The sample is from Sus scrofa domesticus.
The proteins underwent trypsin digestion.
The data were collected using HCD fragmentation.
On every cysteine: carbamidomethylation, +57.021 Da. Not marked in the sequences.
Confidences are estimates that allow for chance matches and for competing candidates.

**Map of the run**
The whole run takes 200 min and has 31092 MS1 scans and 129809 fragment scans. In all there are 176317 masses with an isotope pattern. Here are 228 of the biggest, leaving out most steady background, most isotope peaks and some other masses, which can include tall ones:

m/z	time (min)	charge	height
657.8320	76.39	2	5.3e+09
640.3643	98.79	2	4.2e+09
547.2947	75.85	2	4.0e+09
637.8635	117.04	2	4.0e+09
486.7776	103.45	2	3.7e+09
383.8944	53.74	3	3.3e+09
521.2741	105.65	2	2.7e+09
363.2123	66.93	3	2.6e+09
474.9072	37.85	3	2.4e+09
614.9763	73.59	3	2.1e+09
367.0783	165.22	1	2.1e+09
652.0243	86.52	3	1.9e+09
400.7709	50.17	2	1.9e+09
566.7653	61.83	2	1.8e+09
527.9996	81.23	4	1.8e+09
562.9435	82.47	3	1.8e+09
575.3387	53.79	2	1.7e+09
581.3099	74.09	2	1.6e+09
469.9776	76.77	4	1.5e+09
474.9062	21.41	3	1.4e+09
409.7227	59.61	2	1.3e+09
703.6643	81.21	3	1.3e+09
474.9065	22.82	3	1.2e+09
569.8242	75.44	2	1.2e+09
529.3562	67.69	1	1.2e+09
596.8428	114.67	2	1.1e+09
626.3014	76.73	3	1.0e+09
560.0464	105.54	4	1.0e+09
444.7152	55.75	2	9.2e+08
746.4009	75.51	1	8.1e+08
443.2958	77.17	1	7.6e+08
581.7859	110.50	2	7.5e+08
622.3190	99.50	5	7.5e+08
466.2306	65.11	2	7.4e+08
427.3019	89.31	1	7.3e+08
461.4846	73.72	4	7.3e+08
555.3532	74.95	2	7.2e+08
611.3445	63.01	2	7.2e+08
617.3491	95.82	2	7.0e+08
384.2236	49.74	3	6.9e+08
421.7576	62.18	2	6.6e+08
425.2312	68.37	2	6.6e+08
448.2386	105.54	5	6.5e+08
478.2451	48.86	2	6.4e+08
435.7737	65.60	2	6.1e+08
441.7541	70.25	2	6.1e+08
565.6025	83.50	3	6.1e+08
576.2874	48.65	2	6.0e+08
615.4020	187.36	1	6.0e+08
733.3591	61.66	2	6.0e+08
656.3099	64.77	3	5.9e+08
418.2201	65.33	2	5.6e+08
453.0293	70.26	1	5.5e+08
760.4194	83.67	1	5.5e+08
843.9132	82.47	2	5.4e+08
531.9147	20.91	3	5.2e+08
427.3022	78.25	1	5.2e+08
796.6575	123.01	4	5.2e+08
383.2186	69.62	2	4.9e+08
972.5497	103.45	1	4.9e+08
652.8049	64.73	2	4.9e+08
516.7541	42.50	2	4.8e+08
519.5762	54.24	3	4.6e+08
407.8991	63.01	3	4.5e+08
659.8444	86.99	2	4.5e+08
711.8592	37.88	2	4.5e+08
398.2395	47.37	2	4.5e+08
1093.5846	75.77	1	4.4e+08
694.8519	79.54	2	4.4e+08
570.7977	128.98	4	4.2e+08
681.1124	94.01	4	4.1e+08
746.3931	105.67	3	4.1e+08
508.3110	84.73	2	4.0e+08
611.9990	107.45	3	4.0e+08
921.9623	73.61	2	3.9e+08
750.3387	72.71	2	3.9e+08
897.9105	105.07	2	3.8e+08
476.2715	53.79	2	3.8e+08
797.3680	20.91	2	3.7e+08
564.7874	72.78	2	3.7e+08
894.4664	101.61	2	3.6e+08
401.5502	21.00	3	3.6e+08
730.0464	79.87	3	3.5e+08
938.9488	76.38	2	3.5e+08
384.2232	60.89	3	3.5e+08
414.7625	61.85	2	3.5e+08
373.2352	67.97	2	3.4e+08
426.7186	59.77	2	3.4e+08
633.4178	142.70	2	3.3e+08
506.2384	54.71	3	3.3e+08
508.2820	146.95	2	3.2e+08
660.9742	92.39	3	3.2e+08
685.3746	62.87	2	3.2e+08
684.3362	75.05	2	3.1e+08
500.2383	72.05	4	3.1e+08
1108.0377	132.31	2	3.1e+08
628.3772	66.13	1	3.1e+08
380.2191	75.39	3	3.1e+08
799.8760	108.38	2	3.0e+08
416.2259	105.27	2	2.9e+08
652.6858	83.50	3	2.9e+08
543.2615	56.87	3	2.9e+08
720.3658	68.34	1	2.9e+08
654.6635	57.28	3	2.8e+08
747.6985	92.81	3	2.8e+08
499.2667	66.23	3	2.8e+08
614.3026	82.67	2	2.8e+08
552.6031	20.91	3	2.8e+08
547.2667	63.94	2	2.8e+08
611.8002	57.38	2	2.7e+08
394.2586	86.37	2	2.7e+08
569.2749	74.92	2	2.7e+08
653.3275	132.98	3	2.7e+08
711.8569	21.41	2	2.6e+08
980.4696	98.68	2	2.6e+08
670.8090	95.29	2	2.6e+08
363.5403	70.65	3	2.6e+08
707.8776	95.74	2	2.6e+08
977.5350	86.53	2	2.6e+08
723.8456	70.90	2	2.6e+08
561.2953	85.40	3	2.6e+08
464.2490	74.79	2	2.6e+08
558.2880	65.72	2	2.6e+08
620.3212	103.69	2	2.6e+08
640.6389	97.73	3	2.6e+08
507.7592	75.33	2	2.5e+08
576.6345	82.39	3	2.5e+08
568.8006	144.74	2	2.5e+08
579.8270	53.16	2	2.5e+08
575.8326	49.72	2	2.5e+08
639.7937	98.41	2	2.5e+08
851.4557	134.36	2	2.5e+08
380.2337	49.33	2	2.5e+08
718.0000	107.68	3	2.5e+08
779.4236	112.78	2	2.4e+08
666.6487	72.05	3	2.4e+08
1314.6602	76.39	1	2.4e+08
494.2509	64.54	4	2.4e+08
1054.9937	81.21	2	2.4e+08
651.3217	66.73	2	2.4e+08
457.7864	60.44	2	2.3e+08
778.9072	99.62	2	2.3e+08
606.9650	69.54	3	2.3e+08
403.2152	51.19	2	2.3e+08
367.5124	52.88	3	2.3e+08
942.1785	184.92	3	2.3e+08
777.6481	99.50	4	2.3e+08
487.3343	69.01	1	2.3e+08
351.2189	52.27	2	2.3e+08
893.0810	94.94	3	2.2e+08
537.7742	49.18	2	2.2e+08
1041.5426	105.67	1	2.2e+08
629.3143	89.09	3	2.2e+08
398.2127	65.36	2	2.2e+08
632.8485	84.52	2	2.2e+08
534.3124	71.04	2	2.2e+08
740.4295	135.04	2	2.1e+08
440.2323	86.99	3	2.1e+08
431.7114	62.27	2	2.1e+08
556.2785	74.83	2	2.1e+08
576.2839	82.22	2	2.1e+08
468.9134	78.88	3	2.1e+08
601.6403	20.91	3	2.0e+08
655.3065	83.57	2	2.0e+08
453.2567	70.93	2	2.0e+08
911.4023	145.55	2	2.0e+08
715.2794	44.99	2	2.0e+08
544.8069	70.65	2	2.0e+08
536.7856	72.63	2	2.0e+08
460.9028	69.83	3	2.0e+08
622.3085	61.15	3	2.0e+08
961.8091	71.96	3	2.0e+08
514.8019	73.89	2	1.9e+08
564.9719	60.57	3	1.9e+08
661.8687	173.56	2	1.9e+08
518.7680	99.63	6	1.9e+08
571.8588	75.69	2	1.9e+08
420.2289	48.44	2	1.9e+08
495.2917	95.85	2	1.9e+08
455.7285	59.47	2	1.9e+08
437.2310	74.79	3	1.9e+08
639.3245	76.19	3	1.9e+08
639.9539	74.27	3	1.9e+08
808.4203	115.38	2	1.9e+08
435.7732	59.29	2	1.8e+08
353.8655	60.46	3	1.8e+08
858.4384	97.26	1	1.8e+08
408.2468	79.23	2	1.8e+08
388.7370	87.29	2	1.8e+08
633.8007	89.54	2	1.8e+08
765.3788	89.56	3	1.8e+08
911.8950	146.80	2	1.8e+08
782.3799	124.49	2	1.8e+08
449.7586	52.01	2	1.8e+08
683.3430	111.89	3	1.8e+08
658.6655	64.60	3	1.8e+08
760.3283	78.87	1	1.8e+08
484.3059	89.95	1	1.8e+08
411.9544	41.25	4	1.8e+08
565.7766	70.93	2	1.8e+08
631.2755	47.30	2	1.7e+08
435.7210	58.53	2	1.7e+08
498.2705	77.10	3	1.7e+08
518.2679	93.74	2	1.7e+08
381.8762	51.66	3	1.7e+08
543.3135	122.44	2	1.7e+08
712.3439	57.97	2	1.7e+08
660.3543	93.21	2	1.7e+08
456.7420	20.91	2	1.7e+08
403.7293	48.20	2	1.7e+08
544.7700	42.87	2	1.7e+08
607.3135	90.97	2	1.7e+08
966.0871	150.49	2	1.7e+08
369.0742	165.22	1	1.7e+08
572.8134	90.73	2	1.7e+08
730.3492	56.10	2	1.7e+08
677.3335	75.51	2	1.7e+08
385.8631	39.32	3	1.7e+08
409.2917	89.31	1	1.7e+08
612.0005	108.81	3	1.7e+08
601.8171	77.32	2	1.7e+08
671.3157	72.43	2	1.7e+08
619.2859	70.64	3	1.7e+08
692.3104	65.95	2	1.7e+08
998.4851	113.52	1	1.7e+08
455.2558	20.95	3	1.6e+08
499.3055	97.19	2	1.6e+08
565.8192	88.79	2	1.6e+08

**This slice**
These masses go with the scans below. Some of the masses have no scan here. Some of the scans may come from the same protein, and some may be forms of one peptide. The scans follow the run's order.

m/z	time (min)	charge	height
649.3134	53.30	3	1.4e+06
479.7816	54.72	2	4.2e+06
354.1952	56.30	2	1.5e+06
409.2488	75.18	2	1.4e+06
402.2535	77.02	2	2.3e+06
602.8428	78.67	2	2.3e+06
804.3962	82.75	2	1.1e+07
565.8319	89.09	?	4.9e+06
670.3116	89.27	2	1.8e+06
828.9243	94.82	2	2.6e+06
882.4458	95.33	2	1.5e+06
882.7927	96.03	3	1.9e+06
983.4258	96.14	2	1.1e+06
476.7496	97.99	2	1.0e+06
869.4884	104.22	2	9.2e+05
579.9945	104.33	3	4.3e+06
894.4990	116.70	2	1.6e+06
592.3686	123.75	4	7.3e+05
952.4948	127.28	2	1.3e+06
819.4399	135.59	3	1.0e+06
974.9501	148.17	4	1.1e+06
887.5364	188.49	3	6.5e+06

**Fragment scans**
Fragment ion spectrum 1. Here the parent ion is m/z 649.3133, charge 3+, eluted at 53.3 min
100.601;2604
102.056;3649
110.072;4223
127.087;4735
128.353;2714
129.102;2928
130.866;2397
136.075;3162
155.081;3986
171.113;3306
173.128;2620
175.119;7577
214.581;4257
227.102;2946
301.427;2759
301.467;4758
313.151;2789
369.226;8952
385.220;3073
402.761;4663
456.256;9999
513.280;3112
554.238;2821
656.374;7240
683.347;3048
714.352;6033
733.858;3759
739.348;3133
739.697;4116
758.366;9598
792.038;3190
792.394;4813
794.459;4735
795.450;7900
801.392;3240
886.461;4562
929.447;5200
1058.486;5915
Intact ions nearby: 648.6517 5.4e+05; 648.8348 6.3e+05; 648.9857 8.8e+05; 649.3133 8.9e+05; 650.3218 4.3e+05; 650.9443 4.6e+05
Ranking:
1) RIDQSNSQETESLSPPR via the M+2 peak: 0.85
2) something unlisted: 0.15
Protein: Thymopoietin isoform alpha (A0A480K8F1)
Assignments:
m/z 102.056: imm E
m/z 127.087: b2-NH3++
m/z 175.119: y1
m/z 369.226: y3
m/z 385.220: b3
m/z 456.256: y4
m/z 513.280: b4
m/z 656.374: y6
m/z 714.352: b6
m/z 801.392: b7
m/z 886.461: y8
m/z 929.447: b8
m/z 1058.486: b9

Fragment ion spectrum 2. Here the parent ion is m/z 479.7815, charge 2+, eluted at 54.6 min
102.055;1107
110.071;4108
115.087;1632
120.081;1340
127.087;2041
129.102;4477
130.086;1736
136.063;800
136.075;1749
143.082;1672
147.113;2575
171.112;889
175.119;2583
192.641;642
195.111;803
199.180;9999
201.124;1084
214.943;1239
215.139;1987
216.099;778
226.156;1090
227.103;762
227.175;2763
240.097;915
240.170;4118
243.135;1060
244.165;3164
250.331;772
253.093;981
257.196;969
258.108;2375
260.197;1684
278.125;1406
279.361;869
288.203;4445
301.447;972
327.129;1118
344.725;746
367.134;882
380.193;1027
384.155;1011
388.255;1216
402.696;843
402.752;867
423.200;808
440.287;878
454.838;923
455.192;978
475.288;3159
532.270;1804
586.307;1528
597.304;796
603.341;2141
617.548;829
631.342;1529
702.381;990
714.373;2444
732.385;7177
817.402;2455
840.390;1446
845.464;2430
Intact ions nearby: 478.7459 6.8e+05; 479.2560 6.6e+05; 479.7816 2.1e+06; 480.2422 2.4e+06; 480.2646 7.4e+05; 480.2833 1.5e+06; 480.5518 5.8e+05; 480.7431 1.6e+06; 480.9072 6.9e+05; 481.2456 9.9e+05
Ranking:
1) LLEQSGALK: 0.99
Protein: Lambda-crystallin homolog (CRYL1, Q8SQ26)
Assignments:
m/z 102.055: imm E
m/z 129.102: y1-H2O
m/z 130.086: y1-NH3
m/z 147.113: y1
m/z 199.180: a2
m/z 216.099: int. SGA
m/z 227.175: b2
m/z 260.197: y2
m/z 388.255: y4
m/z 475.288: y5
m/z 603.341: y6
m/z 714.373: y7-H2O
m/z 732.385: y7
m/z 845.464: y8
Likely interfering peptide: AADAVEDLR (2+, m/z 480.24): b2 143.082, y1 175.119, b3 258.108, y2 288.203, y4 532.270, y5 631.342, y6 702.381, y7 817.402

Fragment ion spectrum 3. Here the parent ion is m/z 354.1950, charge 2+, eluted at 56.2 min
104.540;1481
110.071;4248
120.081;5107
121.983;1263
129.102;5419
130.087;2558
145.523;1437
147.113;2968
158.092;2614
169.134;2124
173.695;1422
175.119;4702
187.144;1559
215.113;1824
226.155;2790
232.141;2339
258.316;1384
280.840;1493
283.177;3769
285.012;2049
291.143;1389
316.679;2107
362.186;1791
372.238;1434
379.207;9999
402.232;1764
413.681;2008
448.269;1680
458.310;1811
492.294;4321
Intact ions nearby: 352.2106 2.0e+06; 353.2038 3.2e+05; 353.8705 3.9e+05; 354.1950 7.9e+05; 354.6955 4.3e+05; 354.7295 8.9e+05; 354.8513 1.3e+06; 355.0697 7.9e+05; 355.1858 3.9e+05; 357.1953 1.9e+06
Ranking:
1) GGTLFGR: 0.95
Protein: Thymopoietin isoform alpha (A0A480K8F1)
Assignments:
m/z 120.081: imm F
m/z 158.092: y1-NH3
m/z 175.119: y1
m/z 215.113: y2-NH3
m/z 232.141: y2
m/z 316.679: y6-H2O++
m/z 362.186: y3-NH3
m/z 379.207: y3
m/z 492.294: y4

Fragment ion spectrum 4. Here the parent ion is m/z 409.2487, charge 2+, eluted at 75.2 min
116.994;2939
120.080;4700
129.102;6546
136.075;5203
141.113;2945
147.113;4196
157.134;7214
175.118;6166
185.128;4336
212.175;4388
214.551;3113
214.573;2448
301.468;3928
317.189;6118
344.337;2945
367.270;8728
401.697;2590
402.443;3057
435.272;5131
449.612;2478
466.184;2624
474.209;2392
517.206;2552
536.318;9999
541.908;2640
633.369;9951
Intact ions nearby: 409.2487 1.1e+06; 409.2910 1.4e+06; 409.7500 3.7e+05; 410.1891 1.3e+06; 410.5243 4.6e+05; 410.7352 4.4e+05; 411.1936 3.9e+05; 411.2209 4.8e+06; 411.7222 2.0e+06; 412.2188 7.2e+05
Ranking:
1) IAPTFLR: 0.95
Protein: Selenoprotein O (A0A8D1RIZ6)
Assignments:
m/z 120.080: imm F
m/z 157.134: a2
m/z 175.118: y1
m/z 185.128: b2
m/z 317.189: y5++
m/z 435.272: y3
m/z 536.318: y4
m/z 633.369: y5

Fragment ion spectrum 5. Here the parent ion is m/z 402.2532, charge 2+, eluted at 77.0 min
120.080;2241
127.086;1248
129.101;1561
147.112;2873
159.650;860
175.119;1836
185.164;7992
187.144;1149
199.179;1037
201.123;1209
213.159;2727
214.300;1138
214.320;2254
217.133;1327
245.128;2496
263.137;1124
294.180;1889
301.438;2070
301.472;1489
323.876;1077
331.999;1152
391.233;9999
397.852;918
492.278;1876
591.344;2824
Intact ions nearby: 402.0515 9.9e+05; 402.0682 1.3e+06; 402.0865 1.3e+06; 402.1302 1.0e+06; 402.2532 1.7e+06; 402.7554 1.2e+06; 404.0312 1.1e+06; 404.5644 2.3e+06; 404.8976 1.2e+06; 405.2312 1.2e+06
Ranking:
1) LVVTPFK: 0.99
Protein: Thymopoietin isoform alpha (A0A480K8F1)
Assignments:
m/z 120.080: imm F
m/z 129.101: y1-H2O
m/z 147.112: y1
m/z 185.164: a2
m/z 201.123: int. VT
m/z 213.159: b2
m/z 217.133: int. PF-CO
m/z 245.128: int. PF
m/z 294.180: y2
m/z 391.233: y3
m/z 492.278: y4
m/z 591.344: y5

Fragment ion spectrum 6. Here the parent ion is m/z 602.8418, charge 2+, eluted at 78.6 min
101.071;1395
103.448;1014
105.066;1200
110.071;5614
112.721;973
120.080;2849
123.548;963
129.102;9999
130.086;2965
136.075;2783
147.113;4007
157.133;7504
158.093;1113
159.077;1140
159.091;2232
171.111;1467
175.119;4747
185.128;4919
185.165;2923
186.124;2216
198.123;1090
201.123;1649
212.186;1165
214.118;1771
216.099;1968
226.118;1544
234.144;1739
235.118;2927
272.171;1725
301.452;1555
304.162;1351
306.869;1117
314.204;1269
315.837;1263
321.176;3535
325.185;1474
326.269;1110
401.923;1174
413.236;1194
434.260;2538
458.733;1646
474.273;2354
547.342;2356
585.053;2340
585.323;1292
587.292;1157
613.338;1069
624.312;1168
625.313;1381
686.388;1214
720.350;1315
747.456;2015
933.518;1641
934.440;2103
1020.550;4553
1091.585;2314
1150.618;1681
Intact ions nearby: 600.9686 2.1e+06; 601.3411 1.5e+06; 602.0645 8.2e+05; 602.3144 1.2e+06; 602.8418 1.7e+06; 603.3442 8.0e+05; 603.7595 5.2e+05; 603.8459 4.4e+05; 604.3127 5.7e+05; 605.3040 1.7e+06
Ranking:
1) LASGESLLISSK: 0.99
Protein: Thymopoietin isoform alpha (A0A480K8F1)
Assignments:
m/z 129.102: y1-H2O
m/z 130.086: y1-NH3
m/z 147.113: y1
m/z 157.133: a2
m/z 185.128: b2
m/z 216.099: int. ASG
m/z 234.144: y2
m/z 314.204: int. SLL
m/z 321.176: y3
m/z 434.260: y4
m/z 547.342: y5
m/z 747.456: y7
m/z 933.518: y9
m/z 1020.550: y10
m/z 1091.585: y11

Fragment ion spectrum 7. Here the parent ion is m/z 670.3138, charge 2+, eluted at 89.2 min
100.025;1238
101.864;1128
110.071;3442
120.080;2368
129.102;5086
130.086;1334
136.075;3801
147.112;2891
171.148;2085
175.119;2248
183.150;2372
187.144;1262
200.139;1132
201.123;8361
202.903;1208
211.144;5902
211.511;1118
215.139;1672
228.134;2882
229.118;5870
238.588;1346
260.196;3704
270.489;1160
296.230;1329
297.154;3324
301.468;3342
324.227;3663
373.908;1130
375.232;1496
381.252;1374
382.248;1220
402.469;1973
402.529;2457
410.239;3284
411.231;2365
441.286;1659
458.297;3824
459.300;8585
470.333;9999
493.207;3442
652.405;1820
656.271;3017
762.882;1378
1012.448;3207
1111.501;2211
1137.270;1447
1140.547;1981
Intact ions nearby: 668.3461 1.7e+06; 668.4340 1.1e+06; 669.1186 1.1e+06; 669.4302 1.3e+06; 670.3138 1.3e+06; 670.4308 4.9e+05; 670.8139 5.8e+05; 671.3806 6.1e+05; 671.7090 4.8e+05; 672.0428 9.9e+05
Ranking:
1) DIVENIYCGEK: 0.99
Protein: Thymopoietin isoform alpha (A0A480K8F1)
Assignments:
m/z 129.102: y1-H2O
m/z 130.086: y1-NH3
m/z 136.075: imm Y
m/z 147.112: y1
m/z 201.123: a2
m/z 229.118: b2
m/z 493.207: y4
m/z 656.271: y5
m/z 1012.448: y8
m/z 1111.501: y9

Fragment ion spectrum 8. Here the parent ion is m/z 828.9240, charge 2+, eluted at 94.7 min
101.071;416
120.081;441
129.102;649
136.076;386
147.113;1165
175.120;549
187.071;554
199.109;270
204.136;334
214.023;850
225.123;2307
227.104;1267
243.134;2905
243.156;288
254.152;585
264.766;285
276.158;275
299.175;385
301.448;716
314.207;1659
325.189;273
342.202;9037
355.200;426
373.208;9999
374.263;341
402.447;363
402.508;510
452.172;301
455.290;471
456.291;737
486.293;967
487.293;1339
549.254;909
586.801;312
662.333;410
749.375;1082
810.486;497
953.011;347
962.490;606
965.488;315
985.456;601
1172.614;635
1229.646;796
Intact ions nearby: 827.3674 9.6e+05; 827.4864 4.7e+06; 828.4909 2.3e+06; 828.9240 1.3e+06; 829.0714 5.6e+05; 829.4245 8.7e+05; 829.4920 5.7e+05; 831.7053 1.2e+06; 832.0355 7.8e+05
Ranking:
1) EGIQGPLNVSISEEGK: 0.90
Protein: Nucleoprotein TPR (TPR, A0A4X1TT55)
Assignments:
m/z 101.071: imm Q
m/z 129.102: y1-H2O
m/z 147.113: y1
m/z 187.071: b2
m/z 204.136: y2
m/z 549.254: y5
m/z 586.801: y11++
m/z 662.333: y6
m/z 749.375: y7
m/z 962.490: y9
m/z 1172.614: y11
m/z 1229.646: y12

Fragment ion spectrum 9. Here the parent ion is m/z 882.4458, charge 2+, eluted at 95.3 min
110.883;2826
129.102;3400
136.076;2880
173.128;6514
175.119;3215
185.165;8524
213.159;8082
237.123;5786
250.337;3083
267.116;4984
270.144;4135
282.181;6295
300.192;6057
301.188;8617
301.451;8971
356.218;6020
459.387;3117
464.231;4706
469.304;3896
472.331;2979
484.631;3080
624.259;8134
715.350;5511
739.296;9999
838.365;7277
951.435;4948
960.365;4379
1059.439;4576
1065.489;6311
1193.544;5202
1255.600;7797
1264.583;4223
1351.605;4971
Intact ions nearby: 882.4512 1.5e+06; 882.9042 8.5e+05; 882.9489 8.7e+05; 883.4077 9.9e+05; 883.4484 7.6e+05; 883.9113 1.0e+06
Ranking:
1) LVSLSAQNLVDCSTEK: 0.99
Protein: Cathepsin S (CTSS, A0A0B8S098)
Assignments:
m/z 129.102: y1-H2O
m/z 185.165: a2
m/z 213.159: b2
m/z 282.181: b3-H2O
m/z 300.192: b3
m/z 464.231: y4
m/z 624.259: y5
m/z 739.296: y6
m/z 838.365: y7
m/z 951.435: y8
m/z 1065.489: y9
m/z 1193.544: y10
m/z 1264.583: y11
m/z 1351.605: y12

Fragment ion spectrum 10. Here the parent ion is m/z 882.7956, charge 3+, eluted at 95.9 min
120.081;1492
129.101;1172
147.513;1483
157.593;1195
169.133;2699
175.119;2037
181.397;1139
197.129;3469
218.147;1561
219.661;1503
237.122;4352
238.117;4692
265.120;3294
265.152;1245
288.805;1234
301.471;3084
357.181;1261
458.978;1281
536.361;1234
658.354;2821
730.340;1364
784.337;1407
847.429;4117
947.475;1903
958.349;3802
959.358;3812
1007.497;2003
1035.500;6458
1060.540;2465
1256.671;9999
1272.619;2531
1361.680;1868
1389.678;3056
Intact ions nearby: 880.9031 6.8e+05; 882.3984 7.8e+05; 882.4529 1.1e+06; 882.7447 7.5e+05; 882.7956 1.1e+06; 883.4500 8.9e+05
Ranking:
1) RSSTSQTVSTPASVPVIESAEAIEAK via the M+1 peak: 0.60
2) something unlisted: 0.40
Protein: Nucleoprotein TPR (TPR, A0A4X1TT55), if the peptide is right
Assignments:
m/z 129.101: y1-H2O
m/z 218.147: y2
m/z 730.340: b7-H2O
m/z 847.429: b8
m/z 947.475: y9
m/z 1035.500: b10
m/z 1060.540: y10
m/z 1256.671: y12
m/z 1272.619: b13-H2O
m/z 1389.678: b14

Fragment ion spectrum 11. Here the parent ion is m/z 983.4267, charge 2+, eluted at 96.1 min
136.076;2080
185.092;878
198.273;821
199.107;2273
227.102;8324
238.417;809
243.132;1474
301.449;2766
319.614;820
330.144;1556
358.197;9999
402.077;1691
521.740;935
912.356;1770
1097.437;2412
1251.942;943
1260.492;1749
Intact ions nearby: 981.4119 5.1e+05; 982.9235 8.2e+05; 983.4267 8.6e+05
Ranking:
1) NSENHCGIANYPSYPEI via the M+1 peak: 0.90
Protein: Cathepsin S (CTSS, A0A0B8S098)
Assignments:
m/z 136.076: imm Y
m/z 185.092: int. PS
m/z 199.107: int. PE-CO
m/z 227.102: int. PE
m/z 243.132: y2-H2O
m/z 358.197: y3
m/z 912.356: b8
m/z 1097.437: b10
m/z 1260.492: b11

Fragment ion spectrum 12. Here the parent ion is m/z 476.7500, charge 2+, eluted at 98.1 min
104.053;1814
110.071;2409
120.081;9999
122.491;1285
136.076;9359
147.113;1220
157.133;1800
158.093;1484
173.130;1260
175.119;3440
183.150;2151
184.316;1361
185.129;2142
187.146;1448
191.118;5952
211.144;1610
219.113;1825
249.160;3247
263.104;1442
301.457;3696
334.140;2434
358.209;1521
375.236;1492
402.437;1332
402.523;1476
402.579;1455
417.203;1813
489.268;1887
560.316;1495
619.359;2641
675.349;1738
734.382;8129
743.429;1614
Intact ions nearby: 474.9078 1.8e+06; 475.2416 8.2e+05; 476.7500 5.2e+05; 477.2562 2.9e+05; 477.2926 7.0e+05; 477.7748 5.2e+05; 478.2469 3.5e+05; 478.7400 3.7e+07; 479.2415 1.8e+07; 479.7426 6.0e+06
Ranking:
1) AFDMISIR: 0.95
Protein: PDZ domain-containing protein (A0A4X1V5J1)
Assignments:
m/z 104.053: imm M
m/z 120.081: imm F
m/z 158.093: y1-NH3
m/z 175.119: y1
m/z 191.118: a2
m/z 219.113: b2
m/z 263.104: int. FD
m/z 334.140: b3
m/z 358.209: y3-NH3
m/z 375.236: y3
m/z 619.359: y5
m/z 734.382: y6

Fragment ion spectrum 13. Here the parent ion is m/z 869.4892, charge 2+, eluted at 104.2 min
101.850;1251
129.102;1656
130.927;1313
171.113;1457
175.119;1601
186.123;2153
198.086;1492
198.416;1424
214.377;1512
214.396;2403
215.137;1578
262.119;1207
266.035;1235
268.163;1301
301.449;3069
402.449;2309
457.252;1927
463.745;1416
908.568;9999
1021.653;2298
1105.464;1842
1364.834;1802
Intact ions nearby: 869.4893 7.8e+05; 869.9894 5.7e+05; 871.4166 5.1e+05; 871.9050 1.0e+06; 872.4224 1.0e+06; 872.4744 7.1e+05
Ranking:
1) NVCTELLPLIKPQGR: 0.90
Protein: Carbonyl reductase (NADPH) (A0A481BPQ4)
Assignments:
m/z 175.119: y1
m/z 186.123: a2
m/z 457.252: y4
m/z 908.568: y8
m/z 1021.653: y9
m/z 1364.834: y12

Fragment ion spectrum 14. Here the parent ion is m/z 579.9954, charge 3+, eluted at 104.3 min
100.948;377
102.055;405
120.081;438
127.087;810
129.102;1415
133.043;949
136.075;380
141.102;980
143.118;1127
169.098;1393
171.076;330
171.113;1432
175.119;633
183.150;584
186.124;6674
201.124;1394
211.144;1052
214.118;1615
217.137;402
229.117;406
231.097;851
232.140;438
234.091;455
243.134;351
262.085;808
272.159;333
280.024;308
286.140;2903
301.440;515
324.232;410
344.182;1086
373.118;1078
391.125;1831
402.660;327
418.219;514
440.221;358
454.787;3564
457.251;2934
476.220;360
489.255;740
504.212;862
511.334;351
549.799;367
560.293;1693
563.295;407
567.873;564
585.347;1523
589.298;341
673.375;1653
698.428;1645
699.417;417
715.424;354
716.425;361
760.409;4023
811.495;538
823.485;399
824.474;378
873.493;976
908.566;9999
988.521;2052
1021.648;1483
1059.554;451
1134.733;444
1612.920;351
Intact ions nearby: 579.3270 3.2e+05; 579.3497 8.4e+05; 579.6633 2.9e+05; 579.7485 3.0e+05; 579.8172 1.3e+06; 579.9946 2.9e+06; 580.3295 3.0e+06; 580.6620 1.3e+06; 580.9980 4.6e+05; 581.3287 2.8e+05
The same neutral mass as scan 13, at another charge and at about the same time. Recurring here: scan 13's y1, y4, y8 and y9.
Ranking:
1) NVCTELLPLIKPQGR: 0.99
Protein: Carbonyl reductase (NADPH) (A0A481BPQ4)
Assignments:
m/z 102.055: imm E
m/z 133.043: imm C(cam)
m/z 175.119: y1
m/z 183.150: int. LP-CO
m/z 186.124: a2
m/z 211.144: int. LP
m/z 214.118: b2
m/z 231.097: int. TE
m/z 232.140: y2
m/z 234.091: int. CT-CO
m/z 243.134: int. EL
m/z 262.085: int. CT
m/z 344.182: int. TEL
m/z 373.118: int. CTE-H2O
m/z 391.125: int. CTE
m/z 440.221: y4-NH3
m/z 454.787: y8++
m/z 457.251: y4
m/z 504.212: int. CTEL
m/z 511.334: y9++
m/z 567.873: y10++
m/z 585.347: y5
m/z 698.428: y6
m/z 908.566: y8
m/z 1021.648: y9
m/z 1134.733: y10
Likely interfering peptide: VADISLAAWGR (2+, m/z 579.82): b2 171.113, b3 286.140, y3 418.219, y4 489.255, y5 560.293, y6 673.375, y7 760.409, y8 873.493, y9 988.521, y10 1059.554

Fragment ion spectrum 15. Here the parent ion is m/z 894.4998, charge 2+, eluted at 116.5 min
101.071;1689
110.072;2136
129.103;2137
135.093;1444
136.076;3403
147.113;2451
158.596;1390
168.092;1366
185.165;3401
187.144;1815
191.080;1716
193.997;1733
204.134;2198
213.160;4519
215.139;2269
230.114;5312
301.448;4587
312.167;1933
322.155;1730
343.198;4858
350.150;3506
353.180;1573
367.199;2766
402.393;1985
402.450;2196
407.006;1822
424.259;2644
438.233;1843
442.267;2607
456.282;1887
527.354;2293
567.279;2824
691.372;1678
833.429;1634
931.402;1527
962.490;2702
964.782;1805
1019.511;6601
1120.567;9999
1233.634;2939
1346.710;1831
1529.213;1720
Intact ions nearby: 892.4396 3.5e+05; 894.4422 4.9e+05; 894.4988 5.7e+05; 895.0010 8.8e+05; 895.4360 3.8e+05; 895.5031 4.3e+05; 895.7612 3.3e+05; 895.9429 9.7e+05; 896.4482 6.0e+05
Ranking:
1) VLTQLITGPNAIEAYGK: 0.99
Protein: Sarcoglycan delta (A0A8D0RKJ9)
Assignments:
m/z 101.071: imm Q
m/z 129.103: y1-H2O
m/z 136.076: imm Y
m/z 147.113: y1
m/z 185.165: a2
m/z 187.144: int. LT-CO
m/z 204.134: y2
m/z 213.160: b2
m/z 215.139: int. LT
m/z 230.114: int. TQ
m/z 343.198: int. LTQ
m/z 367.199: y3
m/z 424.259: b4-H2O
m/z 438.233: y4
m/z 442.267: b4
m/z 456.282: int. LTQL
m/z 567.279: y5
m/z 962.490: y9
m/z 1019.511: y10
m/z 1120.567: y11
m/z 1233.634: y12
m/z 1346.710: y13

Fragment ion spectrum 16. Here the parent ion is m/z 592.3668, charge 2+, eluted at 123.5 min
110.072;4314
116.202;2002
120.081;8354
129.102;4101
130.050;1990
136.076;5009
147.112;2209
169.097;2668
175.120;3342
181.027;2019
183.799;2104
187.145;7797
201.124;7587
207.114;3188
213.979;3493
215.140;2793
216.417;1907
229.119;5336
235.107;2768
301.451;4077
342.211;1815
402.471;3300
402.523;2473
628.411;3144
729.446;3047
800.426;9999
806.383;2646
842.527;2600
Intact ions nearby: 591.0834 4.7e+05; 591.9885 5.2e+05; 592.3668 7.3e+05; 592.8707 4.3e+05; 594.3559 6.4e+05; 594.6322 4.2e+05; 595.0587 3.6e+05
Ranking:
1) DLIITPATVLK: 0.90
Protein: Branched-chain-amino-acid aminotransferase (BCAT1, A0A8D1PFG1)
Assignments:
m/z 129.102: y1-H2O
m/z 147.112: y1
m/z 201.124: a2
m/z 229.119: b2
m/z 628.411: y6
m/z 729.446: y7
m/z 842.527: y8

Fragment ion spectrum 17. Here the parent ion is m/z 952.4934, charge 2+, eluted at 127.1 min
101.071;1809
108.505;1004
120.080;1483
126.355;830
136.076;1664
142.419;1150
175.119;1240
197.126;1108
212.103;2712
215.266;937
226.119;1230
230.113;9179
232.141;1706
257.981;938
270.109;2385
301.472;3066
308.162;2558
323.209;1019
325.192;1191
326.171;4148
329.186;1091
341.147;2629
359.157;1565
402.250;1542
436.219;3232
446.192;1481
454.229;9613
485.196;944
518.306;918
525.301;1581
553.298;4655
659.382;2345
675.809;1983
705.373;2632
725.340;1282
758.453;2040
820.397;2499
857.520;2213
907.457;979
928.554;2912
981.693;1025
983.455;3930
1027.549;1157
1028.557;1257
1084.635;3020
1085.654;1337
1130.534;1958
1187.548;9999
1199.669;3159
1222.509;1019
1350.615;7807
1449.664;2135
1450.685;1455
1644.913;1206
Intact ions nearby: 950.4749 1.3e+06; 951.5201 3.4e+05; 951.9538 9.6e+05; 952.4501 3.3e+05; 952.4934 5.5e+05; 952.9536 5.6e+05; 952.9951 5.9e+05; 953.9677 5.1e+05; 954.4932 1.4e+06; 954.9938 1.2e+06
Ranking:
1) [Acetyl]-ASSASSTADGVAVVGSGLIGR: 0.99
Protein: Lambda-crystallin homolog (CRYL1, Q8SQ26)
Assignments:
m/z 175.119: y1
m/z 232.141: y2
m/z 270.109: b3-H2O
m/z 341.147: b4-H2O
m/z 359.157: b4
m/z 446.192: b5
m/z 659.382: y7
m/z 758.453: y8
m/z 857.520: y9
m/z 928.554: y10
m/z 1084.635: y12
m/z 1199.669: y13

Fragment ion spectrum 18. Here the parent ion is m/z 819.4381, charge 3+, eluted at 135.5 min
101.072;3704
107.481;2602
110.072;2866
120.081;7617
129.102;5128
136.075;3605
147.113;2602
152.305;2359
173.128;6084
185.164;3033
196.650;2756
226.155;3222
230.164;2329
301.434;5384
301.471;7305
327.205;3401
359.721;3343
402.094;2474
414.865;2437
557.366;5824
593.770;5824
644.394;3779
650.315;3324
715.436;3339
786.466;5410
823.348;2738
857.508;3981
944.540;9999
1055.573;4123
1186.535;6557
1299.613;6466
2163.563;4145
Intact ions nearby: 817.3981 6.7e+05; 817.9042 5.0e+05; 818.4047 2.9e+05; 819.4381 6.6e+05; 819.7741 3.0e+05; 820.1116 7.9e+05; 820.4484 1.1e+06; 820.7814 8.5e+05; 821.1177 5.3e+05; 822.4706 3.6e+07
Ranking:
1) SSSTSSQHELAALLVSAAASPSLIK via the M+1 peak: 0.90
Protein: Thymopoietin isoform alpha (A0A480K8F1)
Assignments:
m/z 101.072: imm Q
m/z 110.072: imm H
m/z 129.102: y1-H2O
m/z 147.113: y1
m/z 557.366: y5
m/z 593.770: b12++
m/z 644.394: y6
m/z 650.315: b13++
m/z 715.436: y7
m/z 786.466: y8
m/z 857.508: y9
m/z 944.540: y10
m/z 1186.535: b12
m/z 1299.613: b13

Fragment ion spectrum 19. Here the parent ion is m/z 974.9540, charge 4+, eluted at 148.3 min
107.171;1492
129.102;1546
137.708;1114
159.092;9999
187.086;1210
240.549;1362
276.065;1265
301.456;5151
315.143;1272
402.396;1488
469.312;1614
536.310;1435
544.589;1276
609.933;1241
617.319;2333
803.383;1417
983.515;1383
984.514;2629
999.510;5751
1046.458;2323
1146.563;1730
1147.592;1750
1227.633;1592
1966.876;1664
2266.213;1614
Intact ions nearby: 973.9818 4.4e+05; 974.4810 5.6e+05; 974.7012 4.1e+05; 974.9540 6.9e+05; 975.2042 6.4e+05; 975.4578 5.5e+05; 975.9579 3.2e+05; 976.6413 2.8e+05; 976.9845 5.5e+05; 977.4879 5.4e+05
Ranking:
1) GAWPSTLLSVQHVIDCGNAGSCEGGDDLPVWAYAHR via the M+1 peak: 0.55
2) something unlisted: 0.45
Protein: Cathepsin Z (CTSZ, A0A8D1YL28), if the peptide is right
Assignments:
m/z 159.092: imm W
m/z 276.065: int. DC
m/z 315.143: b3
m/z 617.319: y5
m/z 803.383: y6
m/z 999.510: y8
m/z 1227.633: y10

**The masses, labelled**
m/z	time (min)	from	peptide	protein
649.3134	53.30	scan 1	RIDQSNSQETESLSPPR via the M+2 peak	Thymopoietin isoform alpha (A0A480K8F1)
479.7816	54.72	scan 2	LLEQSGALK	CRYL1
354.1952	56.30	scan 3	GGTLFGR	Thymopoietin isoform alpha (A0A480K8F1)
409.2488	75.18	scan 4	IAPTFLR	Selenoprotein O (A0A8D1RIZ6)
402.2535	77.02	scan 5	LVVTPFK	Thymopoietin isoform alpha (A0A480K8F1)
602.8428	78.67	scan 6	LASGESLLISSK	Thymopoietin isoform alpha (A0A480K8F1)
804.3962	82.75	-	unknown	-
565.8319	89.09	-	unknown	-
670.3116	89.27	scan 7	DIVENIYCGEK	Thymopoietin isoform alpha (A0A480K8F1)
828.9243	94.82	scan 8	EGIQGPLNVSISEEGK	TPR
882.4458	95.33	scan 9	LVSLSAQNLVDCSTEK	CTSS
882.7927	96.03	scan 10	RSSTSQTVSTPASVPVIESAEAIEAK via the M+1 peak (uncertain)	TPR, if the peptide is right
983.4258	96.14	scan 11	NSENHCGIANYPSYPEI via the M+1 peak	CTSS
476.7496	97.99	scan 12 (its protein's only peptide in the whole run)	AFDMISIR	PDZ domain-containing protein (A0A4X1V5J1) (rests on one peptide)
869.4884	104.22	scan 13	NVCTELLPLIKPQGR	Carbonyl reductase (NADPH) (A0A481BPQ4)
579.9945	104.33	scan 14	NVCTELLPLIKPQGR	Carbonyl reductase (NADPH) (A0A481BPQ4)
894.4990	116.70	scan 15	VLTQLITGPNAIEAYGK	Sarcoglycan delta (A0A8D0RKJ9)
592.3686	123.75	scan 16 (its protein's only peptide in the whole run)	DLIITPATVLK	BCAT1 (rests on one peptide)
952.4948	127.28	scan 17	[Acetyl]-ASSASSTADGVAVVGSGLIGR	CRYL1
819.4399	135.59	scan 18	SSSTSSQHELAALLVSAAASPSLIK via the M+1 peak	Thymopoietin isoform alpha (A0A480K8F1)
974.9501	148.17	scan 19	GAWPSTLLSVQHVIDCGNAGSCEGGDDLPVWAYAHR via the M+1 peak (uncertain)	CTSZ, if the peptide is right
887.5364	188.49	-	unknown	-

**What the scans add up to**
- Scans 1, 3, 5, 6, 7 and 18: 6 peptides of Thymopoietin isoform alpha (A0A480K8F1). These scans cover residues 298-309, 319-343, 352-362, 439-455 and 696-709 of its 722 residues.
- Scans 2 and 17: 2 peptides of Lambda-crystallin homolog (CRYL1, Q8SQ26). These scans cover residues 2-22 and 58-66 of its 322 residues.
- Scans 9 and 11: 2 peptides of Cathepsin S (CTSS, A0A0B8S098). These scans cover residues 159-174 and 315-331 of its 331 residues.